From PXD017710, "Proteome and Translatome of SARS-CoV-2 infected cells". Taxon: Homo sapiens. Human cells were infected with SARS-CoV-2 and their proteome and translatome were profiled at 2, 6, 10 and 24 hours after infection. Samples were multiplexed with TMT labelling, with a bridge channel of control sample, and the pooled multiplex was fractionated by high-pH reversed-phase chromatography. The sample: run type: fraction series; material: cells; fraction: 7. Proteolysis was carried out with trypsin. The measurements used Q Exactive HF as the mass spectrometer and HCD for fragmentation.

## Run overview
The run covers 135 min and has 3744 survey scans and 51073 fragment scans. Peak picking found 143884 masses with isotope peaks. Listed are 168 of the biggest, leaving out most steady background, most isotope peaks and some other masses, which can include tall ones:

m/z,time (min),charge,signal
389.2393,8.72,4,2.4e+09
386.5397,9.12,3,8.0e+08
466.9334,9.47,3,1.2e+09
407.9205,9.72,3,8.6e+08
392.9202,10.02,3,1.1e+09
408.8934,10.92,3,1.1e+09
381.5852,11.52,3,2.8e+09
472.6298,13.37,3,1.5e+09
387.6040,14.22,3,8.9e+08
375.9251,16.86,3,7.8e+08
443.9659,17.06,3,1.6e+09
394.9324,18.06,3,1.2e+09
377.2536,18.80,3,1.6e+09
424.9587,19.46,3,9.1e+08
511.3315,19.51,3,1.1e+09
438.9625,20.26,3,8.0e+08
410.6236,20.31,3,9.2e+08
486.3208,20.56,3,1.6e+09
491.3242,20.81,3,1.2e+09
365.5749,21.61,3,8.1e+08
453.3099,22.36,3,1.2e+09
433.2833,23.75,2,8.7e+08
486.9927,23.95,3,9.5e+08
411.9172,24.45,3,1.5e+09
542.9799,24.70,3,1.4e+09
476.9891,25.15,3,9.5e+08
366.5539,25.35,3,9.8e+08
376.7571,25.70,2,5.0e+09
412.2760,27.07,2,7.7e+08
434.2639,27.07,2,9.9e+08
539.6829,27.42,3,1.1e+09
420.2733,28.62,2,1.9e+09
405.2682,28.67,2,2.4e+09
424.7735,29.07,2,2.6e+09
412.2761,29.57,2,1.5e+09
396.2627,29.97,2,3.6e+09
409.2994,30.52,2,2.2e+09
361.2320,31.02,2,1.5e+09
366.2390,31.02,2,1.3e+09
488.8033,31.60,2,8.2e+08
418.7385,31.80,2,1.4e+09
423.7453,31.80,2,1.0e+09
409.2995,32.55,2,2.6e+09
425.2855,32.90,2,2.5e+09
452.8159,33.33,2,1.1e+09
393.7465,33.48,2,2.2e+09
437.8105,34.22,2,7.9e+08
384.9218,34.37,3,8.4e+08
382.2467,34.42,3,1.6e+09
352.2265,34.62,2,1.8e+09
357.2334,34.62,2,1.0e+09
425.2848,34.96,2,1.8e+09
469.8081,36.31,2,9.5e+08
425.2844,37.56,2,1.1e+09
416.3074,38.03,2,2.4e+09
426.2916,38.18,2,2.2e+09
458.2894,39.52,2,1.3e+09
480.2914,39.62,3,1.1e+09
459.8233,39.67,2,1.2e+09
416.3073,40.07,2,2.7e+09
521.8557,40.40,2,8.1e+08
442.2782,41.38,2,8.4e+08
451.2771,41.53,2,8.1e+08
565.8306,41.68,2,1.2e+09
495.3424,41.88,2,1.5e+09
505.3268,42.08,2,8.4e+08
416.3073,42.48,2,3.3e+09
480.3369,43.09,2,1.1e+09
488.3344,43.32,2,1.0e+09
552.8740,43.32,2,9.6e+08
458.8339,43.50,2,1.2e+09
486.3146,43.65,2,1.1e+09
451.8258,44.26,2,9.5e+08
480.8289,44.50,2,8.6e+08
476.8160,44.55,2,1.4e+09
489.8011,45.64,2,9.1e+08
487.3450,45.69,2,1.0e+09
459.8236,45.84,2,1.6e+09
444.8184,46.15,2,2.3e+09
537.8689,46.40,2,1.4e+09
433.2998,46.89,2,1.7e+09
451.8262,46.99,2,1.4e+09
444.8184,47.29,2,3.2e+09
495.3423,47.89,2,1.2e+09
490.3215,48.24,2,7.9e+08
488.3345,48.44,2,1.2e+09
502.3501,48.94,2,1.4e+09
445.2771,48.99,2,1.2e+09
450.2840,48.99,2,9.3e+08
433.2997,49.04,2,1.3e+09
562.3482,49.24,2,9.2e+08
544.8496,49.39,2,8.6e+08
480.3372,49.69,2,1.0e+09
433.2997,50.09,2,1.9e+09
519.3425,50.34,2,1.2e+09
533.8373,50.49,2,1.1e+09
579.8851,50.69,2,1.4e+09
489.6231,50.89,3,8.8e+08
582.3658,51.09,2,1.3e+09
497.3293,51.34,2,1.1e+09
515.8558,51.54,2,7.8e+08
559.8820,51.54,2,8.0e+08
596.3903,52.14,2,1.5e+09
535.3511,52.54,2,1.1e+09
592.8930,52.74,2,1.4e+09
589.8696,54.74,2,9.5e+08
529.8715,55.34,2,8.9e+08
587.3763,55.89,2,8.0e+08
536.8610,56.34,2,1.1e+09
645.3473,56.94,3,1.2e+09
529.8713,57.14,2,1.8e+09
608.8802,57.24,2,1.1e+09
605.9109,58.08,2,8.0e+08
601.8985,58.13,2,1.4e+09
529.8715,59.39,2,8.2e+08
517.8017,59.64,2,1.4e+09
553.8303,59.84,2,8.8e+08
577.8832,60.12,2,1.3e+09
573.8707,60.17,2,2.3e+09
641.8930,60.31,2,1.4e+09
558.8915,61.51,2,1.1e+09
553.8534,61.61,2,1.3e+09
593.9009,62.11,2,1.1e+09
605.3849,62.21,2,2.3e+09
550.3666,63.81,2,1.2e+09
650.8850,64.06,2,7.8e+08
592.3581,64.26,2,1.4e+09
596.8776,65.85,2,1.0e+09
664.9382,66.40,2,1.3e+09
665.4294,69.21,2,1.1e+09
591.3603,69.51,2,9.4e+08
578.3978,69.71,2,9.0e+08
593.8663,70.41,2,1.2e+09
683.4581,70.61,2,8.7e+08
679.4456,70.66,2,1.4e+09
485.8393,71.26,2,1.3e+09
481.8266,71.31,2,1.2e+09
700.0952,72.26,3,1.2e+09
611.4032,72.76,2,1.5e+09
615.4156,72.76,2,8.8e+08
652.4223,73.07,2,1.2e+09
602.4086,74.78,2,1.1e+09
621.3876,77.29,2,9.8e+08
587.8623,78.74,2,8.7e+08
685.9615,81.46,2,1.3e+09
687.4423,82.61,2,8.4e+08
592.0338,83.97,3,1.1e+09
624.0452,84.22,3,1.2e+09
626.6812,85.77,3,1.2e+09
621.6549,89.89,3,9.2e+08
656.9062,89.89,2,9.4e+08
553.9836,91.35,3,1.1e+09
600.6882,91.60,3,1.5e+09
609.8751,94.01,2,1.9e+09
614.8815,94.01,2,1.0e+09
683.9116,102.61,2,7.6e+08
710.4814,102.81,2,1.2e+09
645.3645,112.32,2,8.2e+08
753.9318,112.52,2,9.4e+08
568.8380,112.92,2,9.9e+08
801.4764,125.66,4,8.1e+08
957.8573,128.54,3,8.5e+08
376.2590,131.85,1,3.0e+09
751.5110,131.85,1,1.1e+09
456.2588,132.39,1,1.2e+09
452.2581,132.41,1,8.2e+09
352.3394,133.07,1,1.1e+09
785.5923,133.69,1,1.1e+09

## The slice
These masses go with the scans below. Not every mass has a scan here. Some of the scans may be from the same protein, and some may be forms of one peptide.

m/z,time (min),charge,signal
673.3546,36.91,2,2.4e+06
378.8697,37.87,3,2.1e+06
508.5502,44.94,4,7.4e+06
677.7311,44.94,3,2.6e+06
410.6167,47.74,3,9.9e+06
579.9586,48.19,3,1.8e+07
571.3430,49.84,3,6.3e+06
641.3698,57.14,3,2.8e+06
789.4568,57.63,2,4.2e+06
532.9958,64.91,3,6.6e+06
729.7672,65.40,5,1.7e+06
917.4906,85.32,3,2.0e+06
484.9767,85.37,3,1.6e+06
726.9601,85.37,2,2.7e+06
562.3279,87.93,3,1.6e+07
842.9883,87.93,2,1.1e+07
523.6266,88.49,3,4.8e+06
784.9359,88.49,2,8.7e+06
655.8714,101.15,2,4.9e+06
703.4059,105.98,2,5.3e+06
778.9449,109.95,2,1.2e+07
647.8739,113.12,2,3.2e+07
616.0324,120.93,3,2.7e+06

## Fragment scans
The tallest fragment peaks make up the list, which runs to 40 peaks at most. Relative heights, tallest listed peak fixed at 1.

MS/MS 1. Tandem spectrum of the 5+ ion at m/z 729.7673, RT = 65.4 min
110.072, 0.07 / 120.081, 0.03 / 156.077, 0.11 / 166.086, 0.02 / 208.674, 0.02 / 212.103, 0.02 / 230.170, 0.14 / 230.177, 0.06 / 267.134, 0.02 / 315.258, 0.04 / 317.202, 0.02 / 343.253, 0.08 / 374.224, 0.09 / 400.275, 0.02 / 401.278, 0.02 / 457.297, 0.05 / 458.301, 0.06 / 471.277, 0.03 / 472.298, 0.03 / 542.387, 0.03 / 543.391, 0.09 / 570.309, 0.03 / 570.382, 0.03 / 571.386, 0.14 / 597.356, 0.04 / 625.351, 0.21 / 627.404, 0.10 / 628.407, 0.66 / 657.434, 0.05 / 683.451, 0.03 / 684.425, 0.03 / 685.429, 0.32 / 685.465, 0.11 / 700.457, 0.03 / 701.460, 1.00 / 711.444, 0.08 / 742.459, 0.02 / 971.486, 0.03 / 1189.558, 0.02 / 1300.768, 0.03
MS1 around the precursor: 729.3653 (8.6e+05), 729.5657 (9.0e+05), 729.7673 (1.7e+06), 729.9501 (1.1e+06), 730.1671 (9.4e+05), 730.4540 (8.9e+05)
Ions assigned: 343.253: b1 +(+229.16)-L, 315.258: a1, 120.081: F immonium, 230.170: whole tag
Candidate: (+229.16)-LPSGSEPRARAFC(+57.02)EAGADGEQGDPSPADTIK(+229.16) - possible

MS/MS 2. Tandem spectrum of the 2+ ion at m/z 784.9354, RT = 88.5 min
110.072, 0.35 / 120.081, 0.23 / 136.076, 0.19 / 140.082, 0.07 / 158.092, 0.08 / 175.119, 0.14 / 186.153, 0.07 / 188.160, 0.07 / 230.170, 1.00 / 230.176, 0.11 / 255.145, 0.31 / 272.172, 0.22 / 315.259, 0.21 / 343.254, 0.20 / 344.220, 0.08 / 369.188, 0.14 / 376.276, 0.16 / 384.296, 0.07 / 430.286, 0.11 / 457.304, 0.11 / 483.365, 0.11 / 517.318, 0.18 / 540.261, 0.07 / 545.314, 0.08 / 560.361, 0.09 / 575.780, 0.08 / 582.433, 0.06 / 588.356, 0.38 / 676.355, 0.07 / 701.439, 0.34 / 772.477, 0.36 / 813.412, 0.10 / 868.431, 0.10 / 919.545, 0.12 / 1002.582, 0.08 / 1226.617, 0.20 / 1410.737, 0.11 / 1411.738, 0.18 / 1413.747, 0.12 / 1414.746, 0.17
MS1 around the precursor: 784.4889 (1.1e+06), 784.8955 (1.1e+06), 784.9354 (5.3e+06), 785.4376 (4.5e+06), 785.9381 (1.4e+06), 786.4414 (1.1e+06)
Ions assigned: 175.119: y1 +R, 272.172: y2 +P, 868.431: y7, 1226.617: y11, 343.254: b1 +(+229.16)-L, 430.286: b2 +S, 517.318: b3 +S, 588.356: b4 +A, 701.439: b5 +I, 772.477: b6 +A, 919.545: b7 +F, 158.092: y1-NH3, 255.145: y2-NH3, 369.188: y3-NH3, 1002.582: b8-H2O, 315.259: a1, 560.361: a4, 120.081: F immonium, 136.076: Y immonium, 230.170: whole tag
Candidate: (+229.16)-LSSAIAFTYNPR - confident

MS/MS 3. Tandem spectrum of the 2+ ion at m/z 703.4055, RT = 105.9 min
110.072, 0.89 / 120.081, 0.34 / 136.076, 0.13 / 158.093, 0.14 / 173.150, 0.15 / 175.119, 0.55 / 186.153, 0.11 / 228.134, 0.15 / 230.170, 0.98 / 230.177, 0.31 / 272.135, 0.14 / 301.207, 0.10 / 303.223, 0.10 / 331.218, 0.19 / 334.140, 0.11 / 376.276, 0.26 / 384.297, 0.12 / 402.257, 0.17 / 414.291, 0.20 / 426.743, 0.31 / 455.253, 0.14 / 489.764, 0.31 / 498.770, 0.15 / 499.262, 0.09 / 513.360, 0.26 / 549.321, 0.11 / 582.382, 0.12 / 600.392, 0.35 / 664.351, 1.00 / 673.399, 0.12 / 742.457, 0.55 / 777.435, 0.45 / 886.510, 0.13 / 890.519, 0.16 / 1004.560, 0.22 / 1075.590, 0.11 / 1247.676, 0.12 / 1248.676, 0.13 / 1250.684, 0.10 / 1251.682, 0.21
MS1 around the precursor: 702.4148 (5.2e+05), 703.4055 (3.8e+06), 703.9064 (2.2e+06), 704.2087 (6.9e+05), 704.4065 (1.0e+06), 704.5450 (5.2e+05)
Ions assigned: 175.119: y1 +R, 742.457: y6, 1075.590: y9 +AFD, 331.218: b1 +(+229.16)-T, 402.257: b2 +A, 549.321: b3 +F, 664.351: b4 +D, 777.435: b5 +L, 890.519: b6 +L, 1004.560: b7 +N, 158.093: y1-NH3, 272.135: y2-NH3, 499.262: y4-NH3, 303.223: a1, 228.134: internal-LN, 334.140: internal-AFD, 120.081: F immonium, 230.170: whole tag
Candidate: (+229.16)-TAFDLLNLNR - confident

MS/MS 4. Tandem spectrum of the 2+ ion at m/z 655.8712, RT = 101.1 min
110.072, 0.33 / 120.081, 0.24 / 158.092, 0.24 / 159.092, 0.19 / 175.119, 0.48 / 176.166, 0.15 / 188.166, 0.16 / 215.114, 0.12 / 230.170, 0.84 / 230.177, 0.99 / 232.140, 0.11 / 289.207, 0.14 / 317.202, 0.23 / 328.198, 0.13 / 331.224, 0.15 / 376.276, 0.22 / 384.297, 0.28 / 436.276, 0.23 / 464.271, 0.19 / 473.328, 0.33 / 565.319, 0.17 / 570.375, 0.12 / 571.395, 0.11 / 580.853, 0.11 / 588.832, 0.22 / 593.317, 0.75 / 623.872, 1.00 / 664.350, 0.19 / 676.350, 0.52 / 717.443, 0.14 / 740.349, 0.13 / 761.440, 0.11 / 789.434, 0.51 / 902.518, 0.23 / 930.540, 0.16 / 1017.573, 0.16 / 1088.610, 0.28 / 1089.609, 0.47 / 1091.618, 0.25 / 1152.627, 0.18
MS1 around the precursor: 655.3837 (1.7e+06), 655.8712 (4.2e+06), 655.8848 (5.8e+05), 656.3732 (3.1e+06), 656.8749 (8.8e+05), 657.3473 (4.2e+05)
Ions assigned: 175.119: y1 +R, 232.140: y2 +G, 571.395: y5 +LIL, 317.202: b1 +(+229.16)-S, 464.271: b2 +F, 593.317: b3 +E, 740.349: b4 +M(+15.99), 158.092: y1-NH3, 215.114: y2-NH3, 328.198: y3-NH3, 930.540: y8-CH4SO, 676.350: b4-CH4SO, 789.434: b5-CH4SO, 902.518: b6-CH4SO, 289.207: a1, 436.276: a2, 565.319: a3, 623.872: precursor-CH4SO^2+, 120.081: F immonium, 230.170: whole tag
Candidate: (+229.16)-SFEM(+15.99)LILGR - confident

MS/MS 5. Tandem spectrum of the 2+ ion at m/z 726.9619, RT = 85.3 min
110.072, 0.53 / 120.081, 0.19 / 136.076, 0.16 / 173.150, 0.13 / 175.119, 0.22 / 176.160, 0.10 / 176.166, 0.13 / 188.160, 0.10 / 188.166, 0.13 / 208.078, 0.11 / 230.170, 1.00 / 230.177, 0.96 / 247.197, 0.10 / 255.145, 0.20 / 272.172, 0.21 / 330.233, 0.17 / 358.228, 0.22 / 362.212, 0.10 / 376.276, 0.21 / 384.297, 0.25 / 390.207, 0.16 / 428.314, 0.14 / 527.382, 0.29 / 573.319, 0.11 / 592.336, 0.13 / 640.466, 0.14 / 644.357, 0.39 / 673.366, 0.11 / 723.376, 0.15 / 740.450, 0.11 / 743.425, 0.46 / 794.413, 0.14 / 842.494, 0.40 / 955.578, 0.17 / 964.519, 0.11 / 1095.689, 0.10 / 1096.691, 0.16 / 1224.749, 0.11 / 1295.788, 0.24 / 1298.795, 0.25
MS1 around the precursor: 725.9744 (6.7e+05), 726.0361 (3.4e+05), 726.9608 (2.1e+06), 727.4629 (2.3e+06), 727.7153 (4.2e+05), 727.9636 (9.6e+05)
Ions assigned: 175.119: y1 +R, 272.172: y2 +P, 1095.689: y11, 358.228: b1 +(+229.16)-Q, 573.319: b4 +SAG, 644.357: b5 +A, 743.425: b6 +V, 842.494: b7 +V, 955.578: b8 +I, 255.145: y2-NH3, 330.233: a1, 230.170: whole tag
Candidate: (+229.16)-QSAGAVVIILPR - confident

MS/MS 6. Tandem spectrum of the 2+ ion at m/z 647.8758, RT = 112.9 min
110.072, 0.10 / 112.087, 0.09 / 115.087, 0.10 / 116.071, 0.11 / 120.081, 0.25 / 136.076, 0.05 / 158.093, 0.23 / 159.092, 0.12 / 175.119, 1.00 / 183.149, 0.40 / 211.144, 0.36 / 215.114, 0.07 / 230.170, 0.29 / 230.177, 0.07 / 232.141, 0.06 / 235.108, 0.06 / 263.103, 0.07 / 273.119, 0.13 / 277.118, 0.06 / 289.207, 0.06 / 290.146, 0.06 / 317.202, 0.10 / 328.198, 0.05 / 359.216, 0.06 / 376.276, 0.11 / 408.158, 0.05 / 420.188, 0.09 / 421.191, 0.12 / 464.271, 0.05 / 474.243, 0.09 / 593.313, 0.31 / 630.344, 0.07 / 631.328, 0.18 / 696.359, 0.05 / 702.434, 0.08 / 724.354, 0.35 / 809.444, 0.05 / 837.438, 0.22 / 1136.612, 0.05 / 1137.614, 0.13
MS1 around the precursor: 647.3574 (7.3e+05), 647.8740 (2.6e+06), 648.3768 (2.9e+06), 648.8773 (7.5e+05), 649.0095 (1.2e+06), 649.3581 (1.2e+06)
Compared with scan 4, the neutral mass is about 15.99 Da lighter. Recurring here: that scan's b1, b2, b3, y1 and y2. Shifted by that mass: that scan's b4 to 724.354.
Ions assigned: 175.119: y1 +R, 232.141: y2 +G, 702.434: y6, 317.202: b1 +(+229.16)-S, 464.271: b2 +F, 593.313: b3 +E, 724.354: b4 +M, 837.438: b5 +L, 158.093: y1-NH3, 215.114: y2-NH3, 328.198: y3-NH3, 289.207: a1, 696.359: a4, 809.444: a5, 277.118: internal-FE, 408.158: internal-FEM, 112.087: R-NH3 immonium, 120.081: F immonium, 230.170: whole tag
Candidate: (+229.16)-SFEMLILGR - confident

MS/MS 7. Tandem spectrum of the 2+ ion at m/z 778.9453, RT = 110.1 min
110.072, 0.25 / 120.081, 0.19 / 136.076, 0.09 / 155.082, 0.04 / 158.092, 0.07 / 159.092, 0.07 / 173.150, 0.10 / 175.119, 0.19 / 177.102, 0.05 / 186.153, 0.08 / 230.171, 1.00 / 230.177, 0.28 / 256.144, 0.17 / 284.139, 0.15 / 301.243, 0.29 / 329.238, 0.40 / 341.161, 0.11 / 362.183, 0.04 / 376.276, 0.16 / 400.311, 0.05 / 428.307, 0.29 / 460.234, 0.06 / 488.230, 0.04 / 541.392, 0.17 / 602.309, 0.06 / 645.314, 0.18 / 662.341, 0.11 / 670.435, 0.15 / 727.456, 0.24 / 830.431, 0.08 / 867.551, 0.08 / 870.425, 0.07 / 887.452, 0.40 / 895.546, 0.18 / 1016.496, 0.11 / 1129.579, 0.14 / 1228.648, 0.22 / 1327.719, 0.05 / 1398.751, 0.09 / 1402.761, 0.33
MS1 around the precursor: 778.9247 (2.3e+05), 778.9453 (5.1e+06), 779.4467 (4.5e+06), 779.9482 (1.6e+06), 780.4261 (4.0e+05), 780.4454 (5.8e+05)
Ions assigned: 175.119: y1 +R, 662.341: y5, 830.431: y7 +PA, 887.452: y8 +G, 1016.496: y9 +E, 1129.579: y10 +L, 1228.648: y11 +V, 329.238: b1 +(+229.16)-V, 428.307: b2 +V, 541.392: b3 +L, 670.435: b4 +E, 727.456: b5 +G, 895.546: b7 +PA, 158.092: y1-NH3, 362.183: y3-NH3, 645.314: y5-NH3, 870.425: y8-NH3, 301.243: a1, 400.311: a2, 867.551: a7, 155.082: internal-GP, 256.144: internal-PW-CO, 284.139: internal-PW, 341.161: internal-PWG, 488.230: internal-PWGF, 120.081: F immonium, 159.092: W immonium, 230.171: whole tag
Candidate: (+229.16)-VVLEGPAPWGFR - confident

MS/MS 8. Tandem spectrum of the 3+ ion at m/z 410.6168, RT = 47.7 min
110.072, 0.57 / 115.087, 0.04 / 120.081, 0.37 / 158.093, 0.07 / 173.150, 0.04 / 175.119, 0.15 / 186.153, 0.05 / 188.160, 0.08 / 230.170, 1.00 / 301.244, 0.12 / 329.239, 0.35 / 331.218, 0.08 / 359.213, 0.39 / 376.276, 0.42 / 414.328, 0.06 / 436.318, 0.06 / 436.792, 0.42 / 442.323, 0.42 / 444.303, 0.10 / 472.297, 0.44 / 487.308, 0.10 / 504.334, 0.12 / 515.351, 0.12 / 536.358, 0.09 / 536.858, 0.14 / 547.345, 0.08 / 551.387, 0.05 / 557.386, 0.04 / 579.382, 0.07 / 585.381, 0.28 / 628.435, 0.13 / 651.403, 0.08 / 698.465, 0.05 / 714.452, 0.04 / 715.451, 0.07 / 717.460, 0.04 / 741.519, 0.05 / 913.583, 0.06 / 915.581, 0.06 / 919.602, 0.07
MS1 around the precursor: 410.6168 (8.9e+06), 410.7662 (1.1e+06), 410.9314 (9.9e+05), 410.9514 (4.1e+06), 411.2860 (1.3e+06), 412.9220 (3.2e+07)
Ions assigned: 175.119: y1 +R, 331.218: b1 +(+229.16)-T, 444.303: b2 +L, 557.386: b3 +L, 715.451: b5 +AS, 158.093: y1-NH3, 230.170: whole tag
Candidate: (+229.16)-TLLASILLR selected as M+1 - likely

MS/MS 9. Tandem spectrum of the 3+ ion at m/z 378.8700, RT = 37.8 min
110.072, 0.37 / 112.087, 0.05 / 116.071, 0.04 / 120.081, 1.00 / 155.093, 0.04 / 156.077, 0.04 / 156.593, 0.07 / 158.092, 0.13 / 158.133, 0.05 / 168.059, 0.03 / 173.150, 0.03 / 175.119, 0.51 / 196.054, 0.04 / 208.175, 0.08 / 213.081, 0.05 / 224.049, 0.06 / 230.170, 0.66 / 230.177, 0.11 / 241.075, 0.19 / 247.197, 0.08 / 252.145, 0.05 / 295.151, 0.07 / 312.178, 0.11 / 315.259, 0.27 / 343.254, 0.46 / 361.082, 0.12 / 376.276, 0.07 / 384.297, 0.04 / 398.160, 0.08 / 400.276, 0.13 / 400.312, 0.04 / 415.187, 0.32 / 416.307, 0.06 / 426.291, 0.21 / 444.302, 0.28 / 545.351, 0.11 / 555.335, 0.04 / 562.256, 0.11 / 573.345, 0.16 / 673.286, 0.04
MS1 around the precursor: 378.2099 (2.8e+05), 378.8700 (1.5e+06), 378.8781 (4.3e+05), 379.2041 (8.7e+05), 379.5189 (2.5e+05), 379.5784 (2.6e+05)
Ions assigned: none
Candidate: unknown

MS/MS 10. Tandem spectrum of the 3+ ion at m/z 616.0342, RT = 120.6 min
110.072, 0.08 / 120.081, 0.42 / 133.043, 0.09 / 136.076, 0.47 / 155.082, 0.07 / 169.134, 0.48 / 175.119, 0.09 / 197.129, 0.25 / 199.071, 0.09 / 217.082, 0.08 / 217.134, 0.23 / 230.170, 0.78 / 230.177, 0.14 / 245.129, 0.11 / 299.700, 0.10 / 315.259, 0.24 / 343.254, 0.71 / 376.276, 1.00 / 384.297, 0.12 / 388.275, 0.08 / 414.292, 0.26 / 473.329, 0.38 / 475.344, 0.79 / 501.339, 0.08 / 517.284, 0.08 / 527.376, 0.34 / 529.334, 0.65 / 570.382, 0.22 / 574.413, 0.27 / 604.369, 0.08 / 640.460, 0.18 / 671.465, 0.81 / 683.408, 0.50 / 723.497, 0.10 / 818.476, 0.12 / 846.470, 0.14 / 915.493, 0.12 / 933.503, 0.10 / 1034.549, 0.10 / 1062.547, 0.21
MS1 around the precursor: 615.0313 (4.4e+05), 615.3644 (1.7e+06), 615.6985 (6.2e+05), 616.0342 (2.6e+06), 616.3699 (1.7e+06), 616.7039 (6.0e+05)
Ions assigned: 376.276: y1 +K(+229.16), 475.344: y2 +V, 574.413: y3 +V, 671.465: y4 +P, 343.254: b1 +(+229.16)-I, 529.334: b2 +W, 683.408: b4 +PG, 846.470: b5 +Y, 933.503: b6 +S, 1062.547: b7 +E, 915.493: b6-H2O, 315.259: a1, 501.339: a2, 818.476: a5, 1034.549: a7, 155.082: internal-PG, 169.134: internal-PV-CO, 197.129: internal-PV, 199.071: internal-SE-H2O, 217.082: internal-SE, 136.076: Y immonium, 230.170: whole tag
Candidate: (+229.16)-IWPGYSELPVVK(+229.16) - confident

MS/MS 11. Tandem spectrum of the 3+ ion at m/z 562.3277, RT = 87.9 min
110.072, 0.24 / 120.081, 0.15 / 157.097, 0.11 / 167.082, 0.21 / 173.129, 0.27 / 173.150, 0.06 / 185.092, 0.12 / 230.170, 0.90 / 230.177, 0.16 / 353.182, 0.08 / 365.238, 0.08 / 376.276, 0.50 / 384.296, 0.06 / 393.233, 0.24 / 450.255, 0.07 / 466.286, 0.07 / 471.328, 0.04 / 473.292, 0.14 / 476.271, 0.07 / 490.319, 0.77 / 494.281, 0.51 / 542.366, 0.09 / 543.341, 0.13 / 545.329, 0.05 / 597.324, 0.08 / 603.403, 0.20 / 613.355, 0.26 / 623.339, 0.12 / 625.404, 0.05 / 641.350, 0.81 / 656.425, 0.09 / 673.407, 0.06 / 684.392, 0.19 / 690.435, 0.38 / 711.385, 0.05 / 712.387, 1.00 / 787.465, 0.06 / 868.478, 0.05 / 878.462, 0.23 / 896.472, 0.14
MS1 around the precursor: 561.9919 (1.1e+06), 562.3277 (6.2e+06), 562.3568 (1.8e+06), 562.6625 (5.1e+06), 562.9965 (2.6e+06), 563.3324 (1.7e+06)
Ions assigned: 376.276: y1 +K(+229.16), 490.319: y2 +N, 603.403: y3 +L, 690.435: y4 +S, 393.233: b1 +(+229.16)-Y, 494.281: b2 +T, 641.350: b3 +F, 712.387: b4 +A, 896.472: b6 +PS, 473.292: y2-NH3, 673.407: y4-NH3, 476.271: b2-H2O, 623.339: b3-H2O, 878.462: b6-H2O, 365.238: a1, 466.286: a2, 613.355: a3, 684.392: a4, 868.478: a6, 157.097: internal-PS-CO, 167.082: internal-PS-H2O, 185.092: internal-PS, 120.081: F immonium, 230.170: whole tag
Candidate: (+229.16)-YTFAPSVSLNK(+229.16) - confident

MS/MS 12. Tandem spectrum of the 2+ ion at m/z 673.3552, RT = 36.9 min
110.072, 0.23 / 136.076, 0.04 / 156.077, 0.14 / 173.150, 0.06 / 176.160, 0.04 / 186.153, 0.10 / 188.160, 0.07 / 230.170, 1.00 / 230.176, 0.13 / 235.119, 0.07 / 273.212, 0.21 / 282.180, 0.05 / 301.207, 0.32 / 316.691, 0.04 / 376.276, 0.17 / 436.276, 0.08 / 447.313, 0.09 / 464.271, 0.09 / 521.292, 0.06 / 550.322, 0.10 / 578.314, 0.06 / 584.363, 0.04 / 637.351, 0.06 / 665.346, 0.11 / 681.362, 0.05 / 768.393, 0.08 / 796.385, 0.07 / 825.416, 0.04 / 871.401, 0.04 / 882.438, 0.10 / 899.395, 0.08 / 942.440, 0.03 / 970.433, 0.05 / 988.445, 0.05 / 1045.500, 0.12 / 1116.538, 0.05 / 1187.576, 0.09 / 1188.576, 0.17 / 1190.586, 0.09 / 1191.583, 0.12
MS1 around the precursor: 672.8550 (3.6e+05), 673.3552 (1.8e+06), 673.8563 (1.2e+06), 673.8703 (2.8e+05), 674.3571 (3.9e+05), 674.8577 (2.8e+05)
Ions assigned: 376.276: y1 +K(+229.16), 447.313: y2 +A, 550.322: y3 +C, 681.362: y4 +M, 768.393: y5 +S, 825.416: y6 +G, 882.438: y7 +G, 1045.500: y8 +Y, 301.207: b1 +(+229.16)-A, 464.271: b2 +Y, 521.292: b3 +G, 578.314: b4 +G, 665.346: b5 +S, 796.385: b6 +M, 899.395: b7 +C, 970.433: b8 +A, 273.212: a1, 436.276: a2, 637.351: a5, 871.401: a7, 942.440: a8, 136.076: Y immonium, 230.170: whole tag
Candidate: (+229.16)-AYGGSMCAK(+229.16) - confident

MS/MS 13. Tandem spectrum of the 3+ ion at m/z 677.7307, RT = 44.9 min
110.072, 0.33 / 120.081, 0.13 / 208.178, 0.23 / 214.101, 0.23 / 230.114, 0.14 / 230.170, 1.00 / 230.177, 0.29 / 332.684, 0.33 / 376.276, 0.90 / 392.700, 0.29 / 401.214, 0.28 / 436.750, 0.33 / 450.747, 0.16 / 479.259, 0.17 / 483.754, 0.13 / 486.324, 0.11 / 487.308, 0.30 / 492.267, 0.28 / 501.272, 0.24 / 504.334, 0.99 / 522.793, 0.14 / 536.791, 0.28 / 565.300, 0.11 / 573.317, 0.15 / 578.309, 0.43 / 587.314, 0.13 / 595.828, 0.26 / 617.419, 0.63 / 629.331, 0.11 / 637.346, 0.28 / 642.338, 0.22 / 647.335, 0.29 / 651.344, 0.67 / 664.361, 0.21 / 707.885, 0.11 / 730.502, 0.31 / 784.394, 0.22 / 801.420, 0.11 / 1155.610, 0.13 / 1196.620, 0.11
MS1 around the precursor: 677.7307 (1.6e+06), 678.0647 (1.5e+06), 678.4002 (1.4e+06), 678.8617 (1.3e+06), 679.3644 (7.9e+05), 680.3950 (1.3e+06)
Ions assigned: 376.276: y1 +K(+229.16), 504.334: y2 +Q, 617.419: y3 +I, 730.502: y4 +L, 664.361: b3 +(+229.16)-YRD, 332.684: b3^2+, 801.420: b4 +H, 401.214: b4^2+, 450.747: b5^2+ +V, 501.272: b6^2+ +T, 536.791: b7^2+ +A, 587.314: b8^2+ +T, 651.344: b9^2+ +Q, 707.885: b10^2+ +L, 486.324: y2-H2O, 487.308: y2-NH3, 647.335: b3-NH3, 784.394: b4-NH3, 392.700: b4-NH3^2+, 492.267: b6-H2O^2+, 1155.610: b8-H2O, 578.309: b8-H2O^2+, 642.338: b9-H2O^2+, 230.114: internal-TQ, 110.072: H immonium, 230.170: whole tag
Candidate: (+229.16)-YRDHVTATQLIQK(+229.16) - confident

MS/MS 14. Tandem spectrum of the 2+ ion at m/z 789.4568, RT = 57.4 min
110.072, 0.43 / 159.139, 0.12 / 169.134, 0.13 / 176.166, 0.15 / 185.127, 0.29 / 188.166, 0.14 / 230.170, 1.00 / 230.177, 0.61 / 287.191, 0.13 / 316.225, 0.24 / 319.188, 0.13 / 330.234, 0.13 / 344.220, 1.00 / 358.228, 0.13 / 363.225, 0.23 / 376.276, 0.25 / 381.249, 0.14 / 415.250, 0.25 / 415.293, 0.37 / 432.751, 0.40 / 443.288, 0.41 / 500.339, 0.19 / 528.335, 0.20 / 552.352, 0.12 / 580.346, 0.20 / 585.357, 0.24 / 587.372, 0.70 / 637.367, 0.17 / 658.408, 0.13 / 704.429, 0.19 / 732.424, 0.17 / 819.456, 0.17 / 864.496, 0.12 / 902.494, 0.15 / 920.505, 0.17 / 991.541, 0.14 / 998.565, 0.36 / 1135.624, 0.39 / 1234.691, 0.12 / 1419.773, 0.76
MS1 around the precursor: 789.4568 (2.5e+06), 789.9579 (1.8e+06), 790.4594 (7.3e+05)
Ions assigned: 376.276: y1 +K(+229.16), 587.372: y3 +PN, 658.408: y4 +A, 287.191: b1 +(+229.16)-G, 358.228: b2 +A, 415.250: b3 +G, 528.335: b4 +L, 585.357: b5 +G, 732.424: b6 +F, 819.456: b7 +S, 920.505: b8 +T, 991.541: b9 +A, 902.494: b8-H2O, 330.234: a2, 500.339: a4, 704.429: a6, 230.170: whole tag
Candidate: (+229.16)-GAGLGFSTAPNK(+229.16) - confident

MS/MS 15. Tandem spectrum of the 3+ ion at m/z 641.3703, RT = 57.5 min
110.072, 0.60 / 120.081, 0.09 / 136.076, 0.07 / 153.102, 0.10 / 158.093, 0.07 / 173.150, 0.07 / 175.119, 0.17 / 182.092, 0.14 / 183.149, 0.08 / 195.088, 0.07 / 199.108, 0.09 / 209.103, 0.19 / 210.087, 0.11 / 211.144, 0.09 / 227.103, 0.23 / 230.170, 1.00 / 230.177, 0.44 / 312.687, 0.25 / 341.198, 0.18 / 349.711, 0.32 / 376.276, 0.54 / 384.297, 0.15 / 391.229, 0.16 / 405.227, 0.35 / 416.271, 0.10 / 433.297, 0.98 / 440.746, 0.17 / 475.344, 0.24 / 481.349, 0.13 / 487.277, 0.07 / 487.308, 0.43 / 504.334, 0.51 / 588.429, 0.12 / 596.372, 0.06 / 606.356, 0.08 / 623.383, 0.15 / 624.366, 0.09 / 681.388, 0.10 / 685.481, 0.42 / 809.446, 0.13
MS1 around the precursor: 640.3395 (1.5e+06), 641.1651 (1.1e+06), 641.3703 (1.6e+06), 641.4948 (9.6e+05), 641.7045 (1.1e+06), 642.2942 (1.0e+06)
Ions assigned: 376.276: y1 +K(+229.16), 475.344: y2 +V, 588.429: y3 +L, 685.481: y4 +P, 416.271: b2 +(+229.16)-SV, 487.308: b3 +A, 624.366: b4 +H, 312.687: b4^2+, 681.388: b5 +G, 341.198: b5^2+, 809.446: b6 +Q, 405.227: b6^2+, 440.746: b7^2+ +A, 606.356: b4-H2O, 596.372: a4, 183.149: internal-PL-CO, 195.088: internal-HG, 199.108: internal-PE-CO, 209.103: internal-AH, 211.144: internal-PL, 227.103: internal-PE, 110.072: H immonium, 230.170: whole tag
Candidate: (+229.16)-SVAHGQAPEMPLVK(+229.16) - confident

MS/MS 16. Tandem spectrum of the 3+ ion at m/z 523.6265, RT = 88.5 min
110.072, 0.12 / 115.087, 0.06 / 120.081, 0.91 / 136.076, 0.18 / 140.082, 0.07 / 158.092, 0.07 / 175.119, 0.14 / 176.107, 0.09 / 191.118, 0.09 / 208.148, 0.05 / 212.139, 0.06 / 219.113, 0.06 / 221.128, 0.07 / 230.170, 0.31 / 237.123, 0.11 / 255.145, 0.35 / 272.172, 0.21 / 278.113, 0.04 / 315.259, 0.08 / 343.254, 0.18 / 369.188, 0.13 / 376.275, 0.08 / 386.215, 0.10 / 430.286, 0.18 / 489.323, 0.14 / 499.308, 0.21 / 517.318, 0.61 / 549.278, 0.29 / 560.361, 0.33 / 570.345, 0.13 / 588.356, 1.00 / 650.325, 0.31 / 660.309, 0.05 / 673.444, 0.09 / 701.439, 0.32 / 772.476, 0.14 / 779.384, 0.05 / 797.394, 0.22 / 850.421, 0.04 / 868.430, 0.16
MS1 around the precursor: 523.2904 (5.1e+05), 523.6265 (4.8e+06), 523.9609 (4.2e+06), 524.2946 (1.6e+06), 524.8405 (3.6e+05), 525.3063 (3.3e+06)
The same neutral mass as scan 2, at another charge and at about the same time. Recurring here: scan 2's b2, b3, b4, b5, b6, y1, y2 and y7.
Ions assigned: 175.119: y1 +R, 272.172: y2 +P, 386.215: y3 +N, 549.278: y4 +Y, 650.325: y5 +T, 797.394: y6 +F, 868.430: y7 +A, 343.254: b1 +(+229.16)-L, 430.286: b2 +S, 517.318: b3 +S, 588.356: b4 +A, 701.439: b5 +I, 772.476: b6 +A, 158.092: y1-NH3, 255.145: y2-NH3, 369.188: y3-NH3, 779.384: y6-H2O, 850.421: y7-H2O, 499.308: b3-H2O, 570.345: b4-H2O, 315.259: a1, 489.323: a3, 560.361: a4, 673.444: a5, 191.118: internal-AF-CO, 219.113: internal-AF, 278.113: internal-YN, 120.081: F immonium, 136.076: Y immonium, 230.170: whole tag
Candidate: (+229.16)-LSSAIAFTYNPR - confident

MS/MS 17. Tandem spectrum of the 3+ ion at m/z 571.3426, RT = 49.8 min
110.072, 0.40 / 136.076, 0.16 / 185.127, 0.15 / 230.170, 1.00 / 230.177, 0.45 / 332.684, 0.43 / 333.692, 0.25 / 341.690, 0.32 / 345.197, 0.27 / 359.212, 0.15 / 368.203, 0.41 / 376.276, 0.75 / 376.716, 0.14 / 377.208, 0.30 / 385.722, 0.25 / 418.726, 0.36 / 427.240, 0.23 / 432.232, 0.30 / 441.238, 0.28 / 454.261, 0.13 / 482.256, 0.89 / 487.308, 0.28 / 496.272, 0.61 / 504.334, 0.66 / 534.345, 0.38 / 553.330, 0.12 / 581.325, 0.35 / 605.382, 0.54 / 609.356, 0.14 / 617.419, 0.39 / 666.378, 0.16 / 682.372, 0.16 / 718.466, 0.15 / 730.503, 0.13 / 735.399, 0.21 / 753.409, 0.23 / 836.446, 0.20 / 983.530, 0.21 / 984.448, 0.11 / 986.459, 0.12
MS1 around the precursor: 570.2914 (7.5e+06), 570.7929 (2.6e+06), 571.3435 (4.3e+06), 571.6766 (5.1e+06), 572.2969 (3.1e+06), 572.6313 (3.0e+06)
Against scan 13, the neutral mass is about 319.16 Da lighter. Recurring here: scan 13's y1, y2, y3 and y4. Shifted by that mass, divided by the ion's charge: scan 13's b3 to 345.197 (b1 here), b4 to 482.256 (b2 here), b6^2+ to 341.690 (b4^2+ here), b7^2+ to 377.208 (b5^2+ here).
Ions assigned: 376.276: y1 +K(+229.16), 504.334: y2 +Q, 617.419: y3 +I, 730.503: y4 +L, 345.197: b1 +(+229.16)-D, 482.256: b2 +H, 581.325: b3 +V, 682.372: b4 +T, 341.690: b4^2+, 753.409: b5 +A, 377.208: b5^2+, 487.308: y2-NH3, 332.684: b4-H2O^2+, 735.399: b5-H2O, 368.203: b5-H2O^2+, 836.446: b6-H2O, 418.726: b6-H2O^2+, 454.261: a2, 553.330: a3, 110.072: H immonium, 230.170: whole tag
Candidate: (+229.16)-DHVTATQLIQK(+229.16) - confident

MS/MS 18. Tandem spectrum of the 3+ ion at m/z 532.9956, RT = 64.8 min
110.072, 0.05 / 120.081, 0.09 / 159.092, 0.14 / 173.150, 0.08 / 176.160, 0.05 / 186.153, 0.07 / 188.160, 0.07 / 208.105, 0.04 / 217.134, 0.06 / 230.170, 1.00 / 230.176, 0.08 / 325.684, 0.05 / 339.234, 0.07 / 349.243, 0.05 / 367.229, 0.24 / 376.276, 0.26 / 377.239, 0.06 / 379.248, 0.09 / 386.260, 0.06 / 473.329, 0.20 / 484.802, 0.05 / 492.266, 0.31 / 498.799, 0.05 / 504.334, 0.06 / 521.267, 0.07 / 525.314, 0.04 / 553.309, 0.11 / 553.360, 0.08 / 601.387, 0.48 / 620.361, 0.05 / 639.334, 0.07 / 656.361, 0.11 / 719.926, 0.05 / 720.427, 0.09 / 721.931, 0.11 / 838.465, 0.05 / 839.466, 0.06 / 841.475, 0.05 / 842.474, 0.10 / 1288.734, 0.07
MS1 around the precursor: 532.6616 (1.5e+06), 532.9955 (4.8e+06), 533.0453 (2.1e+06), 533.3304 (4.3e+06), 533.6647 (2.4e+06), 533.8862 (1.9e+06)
Ions assigned: 376.276: y1 +K(+229.16), 504.334: y2 +Q, 601.387: y3 +P, 553.360: y5^2+ +FK(+229.16), 377.239: b1 +(+229.16)-F, 492.266: b2 +D, 639.334: b3 +F, 498.799: b4^2+ +K(+229.16), 349.243: a1, 620.361: internal-DFK(+229.16), 120.081: F immonium, 230.170: whole tag
Candidate: (+229.16)-FDFK(+229.16)PQK(+229.16) - confident

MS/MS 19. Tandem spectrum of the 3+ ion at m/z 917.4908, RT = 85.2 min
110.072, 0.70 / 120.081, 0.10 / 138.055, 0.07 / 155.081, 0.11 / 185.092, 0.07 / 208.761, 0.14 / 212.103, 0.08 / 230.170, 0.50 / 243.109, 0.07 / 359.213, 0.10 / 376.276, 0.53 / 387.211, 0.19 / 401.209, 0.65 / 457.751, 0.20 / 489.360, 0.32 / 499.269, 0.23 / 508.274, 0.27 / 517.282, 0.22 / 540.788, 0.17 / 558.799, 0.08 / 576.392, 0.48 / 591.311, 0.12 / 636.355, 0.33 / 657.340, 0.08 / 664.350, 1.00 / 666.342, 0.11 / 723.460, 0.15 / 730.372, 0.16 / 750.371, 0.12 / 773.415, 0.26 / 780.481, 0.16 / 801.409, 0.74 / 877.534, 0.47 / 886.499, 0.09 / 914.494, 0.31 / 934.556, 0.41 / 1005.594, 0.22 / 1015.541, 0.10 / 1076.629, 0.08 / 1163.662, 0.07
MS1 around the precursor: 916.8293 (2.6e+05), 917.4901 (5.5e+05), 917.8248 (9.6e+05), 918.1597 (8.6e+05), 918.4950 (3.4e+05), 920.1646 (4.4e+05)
Ions assigned: 376.276: y1 +K(+229.16), 489.360: y2 +L, 576.392: y3 +S, 723.460: y4 +F, 780.481: y5 +G, 877.534: y6 +P, 934.556: y7 +G, 1005.594: y8 +A, 1076.629: y9 +A, 1163.662: y10 +S, 359.213: b1 +(+229.16)-E, 517.282: b3 +TG, 664.350: b4 +F, 801.409: b5 +H, 401.209: b5^2+, 914.494: b6 +L, 457.751: b6^2+, 1015.541: b7 +T, 508.274: b7^2+, 558.799: b8^2+ +T, 666.342: b10^2+ +TN, 730.372: b11^2+ +Q, 499.269: b3-H2O, 657.340: b10-H2O^2+, 750.371: b12-NH3^2+, 636.355: a4, 773.415: a5, 886.499: a6, 155.081: internal-GP, 212.103: internal-GPG, 243.109: internal-NQ, 110.072: H immonium, 120.081: F immonium, 230.170: whole tag
Candidate: (+229.16)-ETGFHLTTTNQGASAAGPGFSLK(+229.16) - confident

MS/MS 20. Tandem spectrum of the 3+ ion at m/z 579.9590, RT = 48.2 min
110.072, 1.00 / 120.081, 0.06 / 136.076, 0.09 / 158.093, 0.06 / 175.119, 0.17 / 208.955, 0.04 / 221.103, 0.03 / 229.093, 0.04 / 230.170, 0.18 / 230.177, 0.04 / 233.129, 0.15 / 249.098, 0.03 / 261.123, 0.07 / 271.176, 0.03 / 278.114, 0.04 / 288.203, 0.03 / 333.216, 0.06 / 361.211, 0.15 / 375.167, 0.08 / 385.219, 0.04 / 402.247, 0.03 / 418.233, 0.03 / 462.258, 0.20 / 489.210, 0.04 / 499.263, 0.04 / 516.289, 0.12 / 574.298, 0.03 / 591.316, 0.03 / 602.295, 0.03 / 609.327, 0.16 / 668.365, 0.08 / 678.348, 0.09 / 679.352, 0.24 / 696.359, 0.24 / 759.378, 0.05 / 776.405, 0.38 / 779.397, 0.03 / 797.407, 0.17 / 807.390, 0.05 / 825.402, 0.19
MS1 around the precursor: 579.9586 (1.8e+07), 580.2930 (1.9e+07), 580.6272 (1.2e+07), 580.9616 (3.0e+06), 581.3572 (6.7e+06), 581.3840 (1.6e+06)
Ions assigned: 175.119: y1 +R, 288.203: y2 +L, 402.247: y3 +N, 516.289: y4 +N, 679.352: y5 +Y, 776.405: y6 +P, 361.211: b1 +(+229.16)-M, 462.258: b2 +T, 609.327: b3 +F, 696.359: b4 +S, 825.402: b5 +E, 158.093: y1-NH3, 271.176: y2-NH3, 385.219: y3-NH3, 499.263: y4-NH3, 759.378: y6-NH3, 591.316: b3-H2O, 678.348: b4-H2O, 807.390: b5-H2O, 333.216: a1, 668.365: a4, 797.407: a5, 229.093: internal-NN, 233.129: internal-PY-CO, 261.123: internal-PY, 278.114: internal-YN, 375.167: internal-PYN, 489.210: internal-PYNN, 602.295: internal-PYNNL, 110.072: H immonium, 120.081: F immonium, 136.076: Y immonium, 230.170: whole tag
Candidate: (+229.16)-MTFSEHPYNNLR - confident

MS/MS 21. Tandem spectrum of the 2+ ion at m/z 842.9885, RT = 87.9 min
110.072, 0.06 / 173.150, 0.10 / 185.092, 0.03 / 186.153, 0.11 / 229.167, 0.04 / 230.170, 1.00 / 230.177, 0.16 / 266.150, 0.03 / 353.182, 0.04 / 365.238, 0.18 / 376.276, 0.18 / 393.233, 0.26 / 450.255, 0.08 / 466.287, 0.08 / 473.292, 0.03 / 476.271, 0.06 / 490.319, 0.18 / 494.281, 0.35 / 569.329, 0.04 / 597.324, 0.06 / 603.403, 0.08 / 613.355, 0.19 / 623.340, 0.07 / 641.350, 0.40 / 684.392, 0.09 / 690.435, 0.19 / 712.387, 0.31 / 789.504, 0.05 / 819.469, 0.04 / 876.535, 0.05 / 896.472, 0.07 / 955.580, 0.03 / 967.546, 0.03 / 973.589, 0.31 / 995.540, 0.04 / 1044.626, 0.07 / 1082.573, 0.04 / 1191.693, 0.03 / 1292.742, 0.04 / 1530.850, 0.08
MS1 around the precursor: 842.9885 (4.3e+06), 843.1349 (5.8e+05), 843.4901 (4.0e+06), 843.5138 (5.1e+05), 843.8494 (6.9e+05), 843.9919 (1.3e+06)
Same neutral mass as scan 11, in a different charge state and at about the same time. Recurring here: scan 11's b2, b3, b4, b6, y1, y2, y3 and y4.
Ions assigned: 376.276: y1 +K(+229.16), 490.319: y2 +N, 603.403: y3 +L, 690.435: y4 +S, 789.504: y5 +V, 876.535: y6 +S, 973.589: y7 +P, 1044.626: y8 +A, 1191.693: y9 +F, 1292.742: y10 +T, 393.233: b1 +(+229.16)-Y, 494.281: b2 +T, 641.350: b3 +F, 712.387: b4 +A, 896.472: b6 +PS, 995.540: b7 +V, 1082.573: b8 +S, 473.292: y2-NH3, 955.580: y7-H2O, 476.271: b2-H2O, 623.340: b3-H2O, 365.238: a1, 466.287: a2, 613.355: a3, 684.392: a4, 967.546: a7, 185.092: internal-PS, 230.170: whole tag
Candidate: (+229.16)-YTFAPSVSLNK(+229.16) - confident

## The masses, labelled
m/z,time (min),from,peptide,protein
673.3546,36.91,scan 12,(+229.16)-AYGGSMCAK(+229.16),RPL34
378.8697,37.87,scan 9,unlabelled,-
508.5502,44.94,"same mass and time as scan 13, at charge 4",(+229.16)-YRDHVTATQLIQK(+229.16),LRBA
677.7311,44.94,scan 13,(+229.16)-YRDHVTATQLIQK(+229.16),LRBA
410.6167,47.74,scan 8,(+229.16)-TLLASILLR selected as M+1 (uncertain),"RASA1, if the peptide is right"
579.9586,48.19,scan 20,(+229.16)-MTFSEHPYNNLR,CDK11A (or a close relative)
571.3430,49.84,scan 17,(+229.16)-DHVTATQLIQK(+229.16),LRBA
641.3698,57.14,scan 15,(+229.16)-SVAHGQAPEMPLVK(+229.16),KNOP1
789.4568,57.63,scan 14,(+229.16)-GAGLGFSTAPNK(+229.16),KNOP1
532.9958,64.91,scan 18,(+229.16)-FDFK(+229.16)PQK(+229.16),LRBA
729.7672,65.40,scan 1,(+229.16)-LPSGSEPRARAFC(+57.02)EAGADGEQGDPSPADTIK(+229.16) (uncertain),-
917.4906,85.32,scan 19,(+229.16)-ETGFHLTTTNQGASAAGPGFSLK(+229.16),CDK11A (or a close relative)
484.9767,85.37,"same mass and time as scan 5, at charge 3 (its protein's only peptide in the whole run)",(+229.16)-QSAGAVVIILPR,NCLN (rests on one peptide)
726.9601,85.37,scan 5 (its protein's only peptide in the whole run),(+229.16)-QSAGAVVIILPR,NCLN (rests on one peptide)
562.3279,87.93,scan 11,(+229.16)-YTFAPSVSLNK(+229.16),PDLIM7
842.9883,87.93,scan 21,(+229.16)-YTFAPSVSLNK(+229.16),PDLIM7
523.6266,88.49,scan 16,(+229.16)-LSSAIAFTYNPR,LRBA
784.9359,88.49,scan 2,(+229.16)-LSSAIAFTYNPR,LRBA
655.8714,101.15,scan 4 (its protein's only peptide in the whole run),(+229.16)-SFEM(+15.99)LILGR,SLC2A1 (rests on one peptide)
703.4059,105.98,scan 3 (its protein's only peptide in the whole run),(+229.16)-TAFDLLNLNR,INTS6 (rests on one peptide)
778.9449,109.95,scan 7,(+229.16)-VVLEGPAPWGFR,PDLIM7
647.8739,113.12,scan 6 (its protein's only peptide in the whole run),(+229.16)-SFEMLILGR,SLC2A1 (rests on one peptide)
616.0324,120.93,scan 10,(+229.16)-IWPGYSELPVVK(+229.16),CDK11A

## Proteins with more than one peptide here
- Scans 2, 13, 16, 17 and 18: 4 peptides of Lipopolysaccharide-responsive and beige-like anchor protein (LRBA, P50851). These scans cover residues 292-298, 413-424 and 1944-1956 of its 2863 residues.
- Scans 7, 11 and 21: 2 peptides of PDZ and LIM domain protein 7 (PDLIM7, Q9NR12). These scans cover residues 6-17 and 104-114 of its 457 residues.
- Scans 10, 19 and 20: 3 peptides of Cyclin-dependent kinase 11A (CDK11A, Q9UQ88). These scans cover residues 649-660, 662-673 and 760-782 of its 783 residues. 2 of the peptides could also come from a close relative.
- Scans 14 and 15: 2 peptides of Lysine-rich nucleolar protein 1 (KNOP1, Q1ED39). These scans cover residues 52-65 and 431-442 of its 458 residues.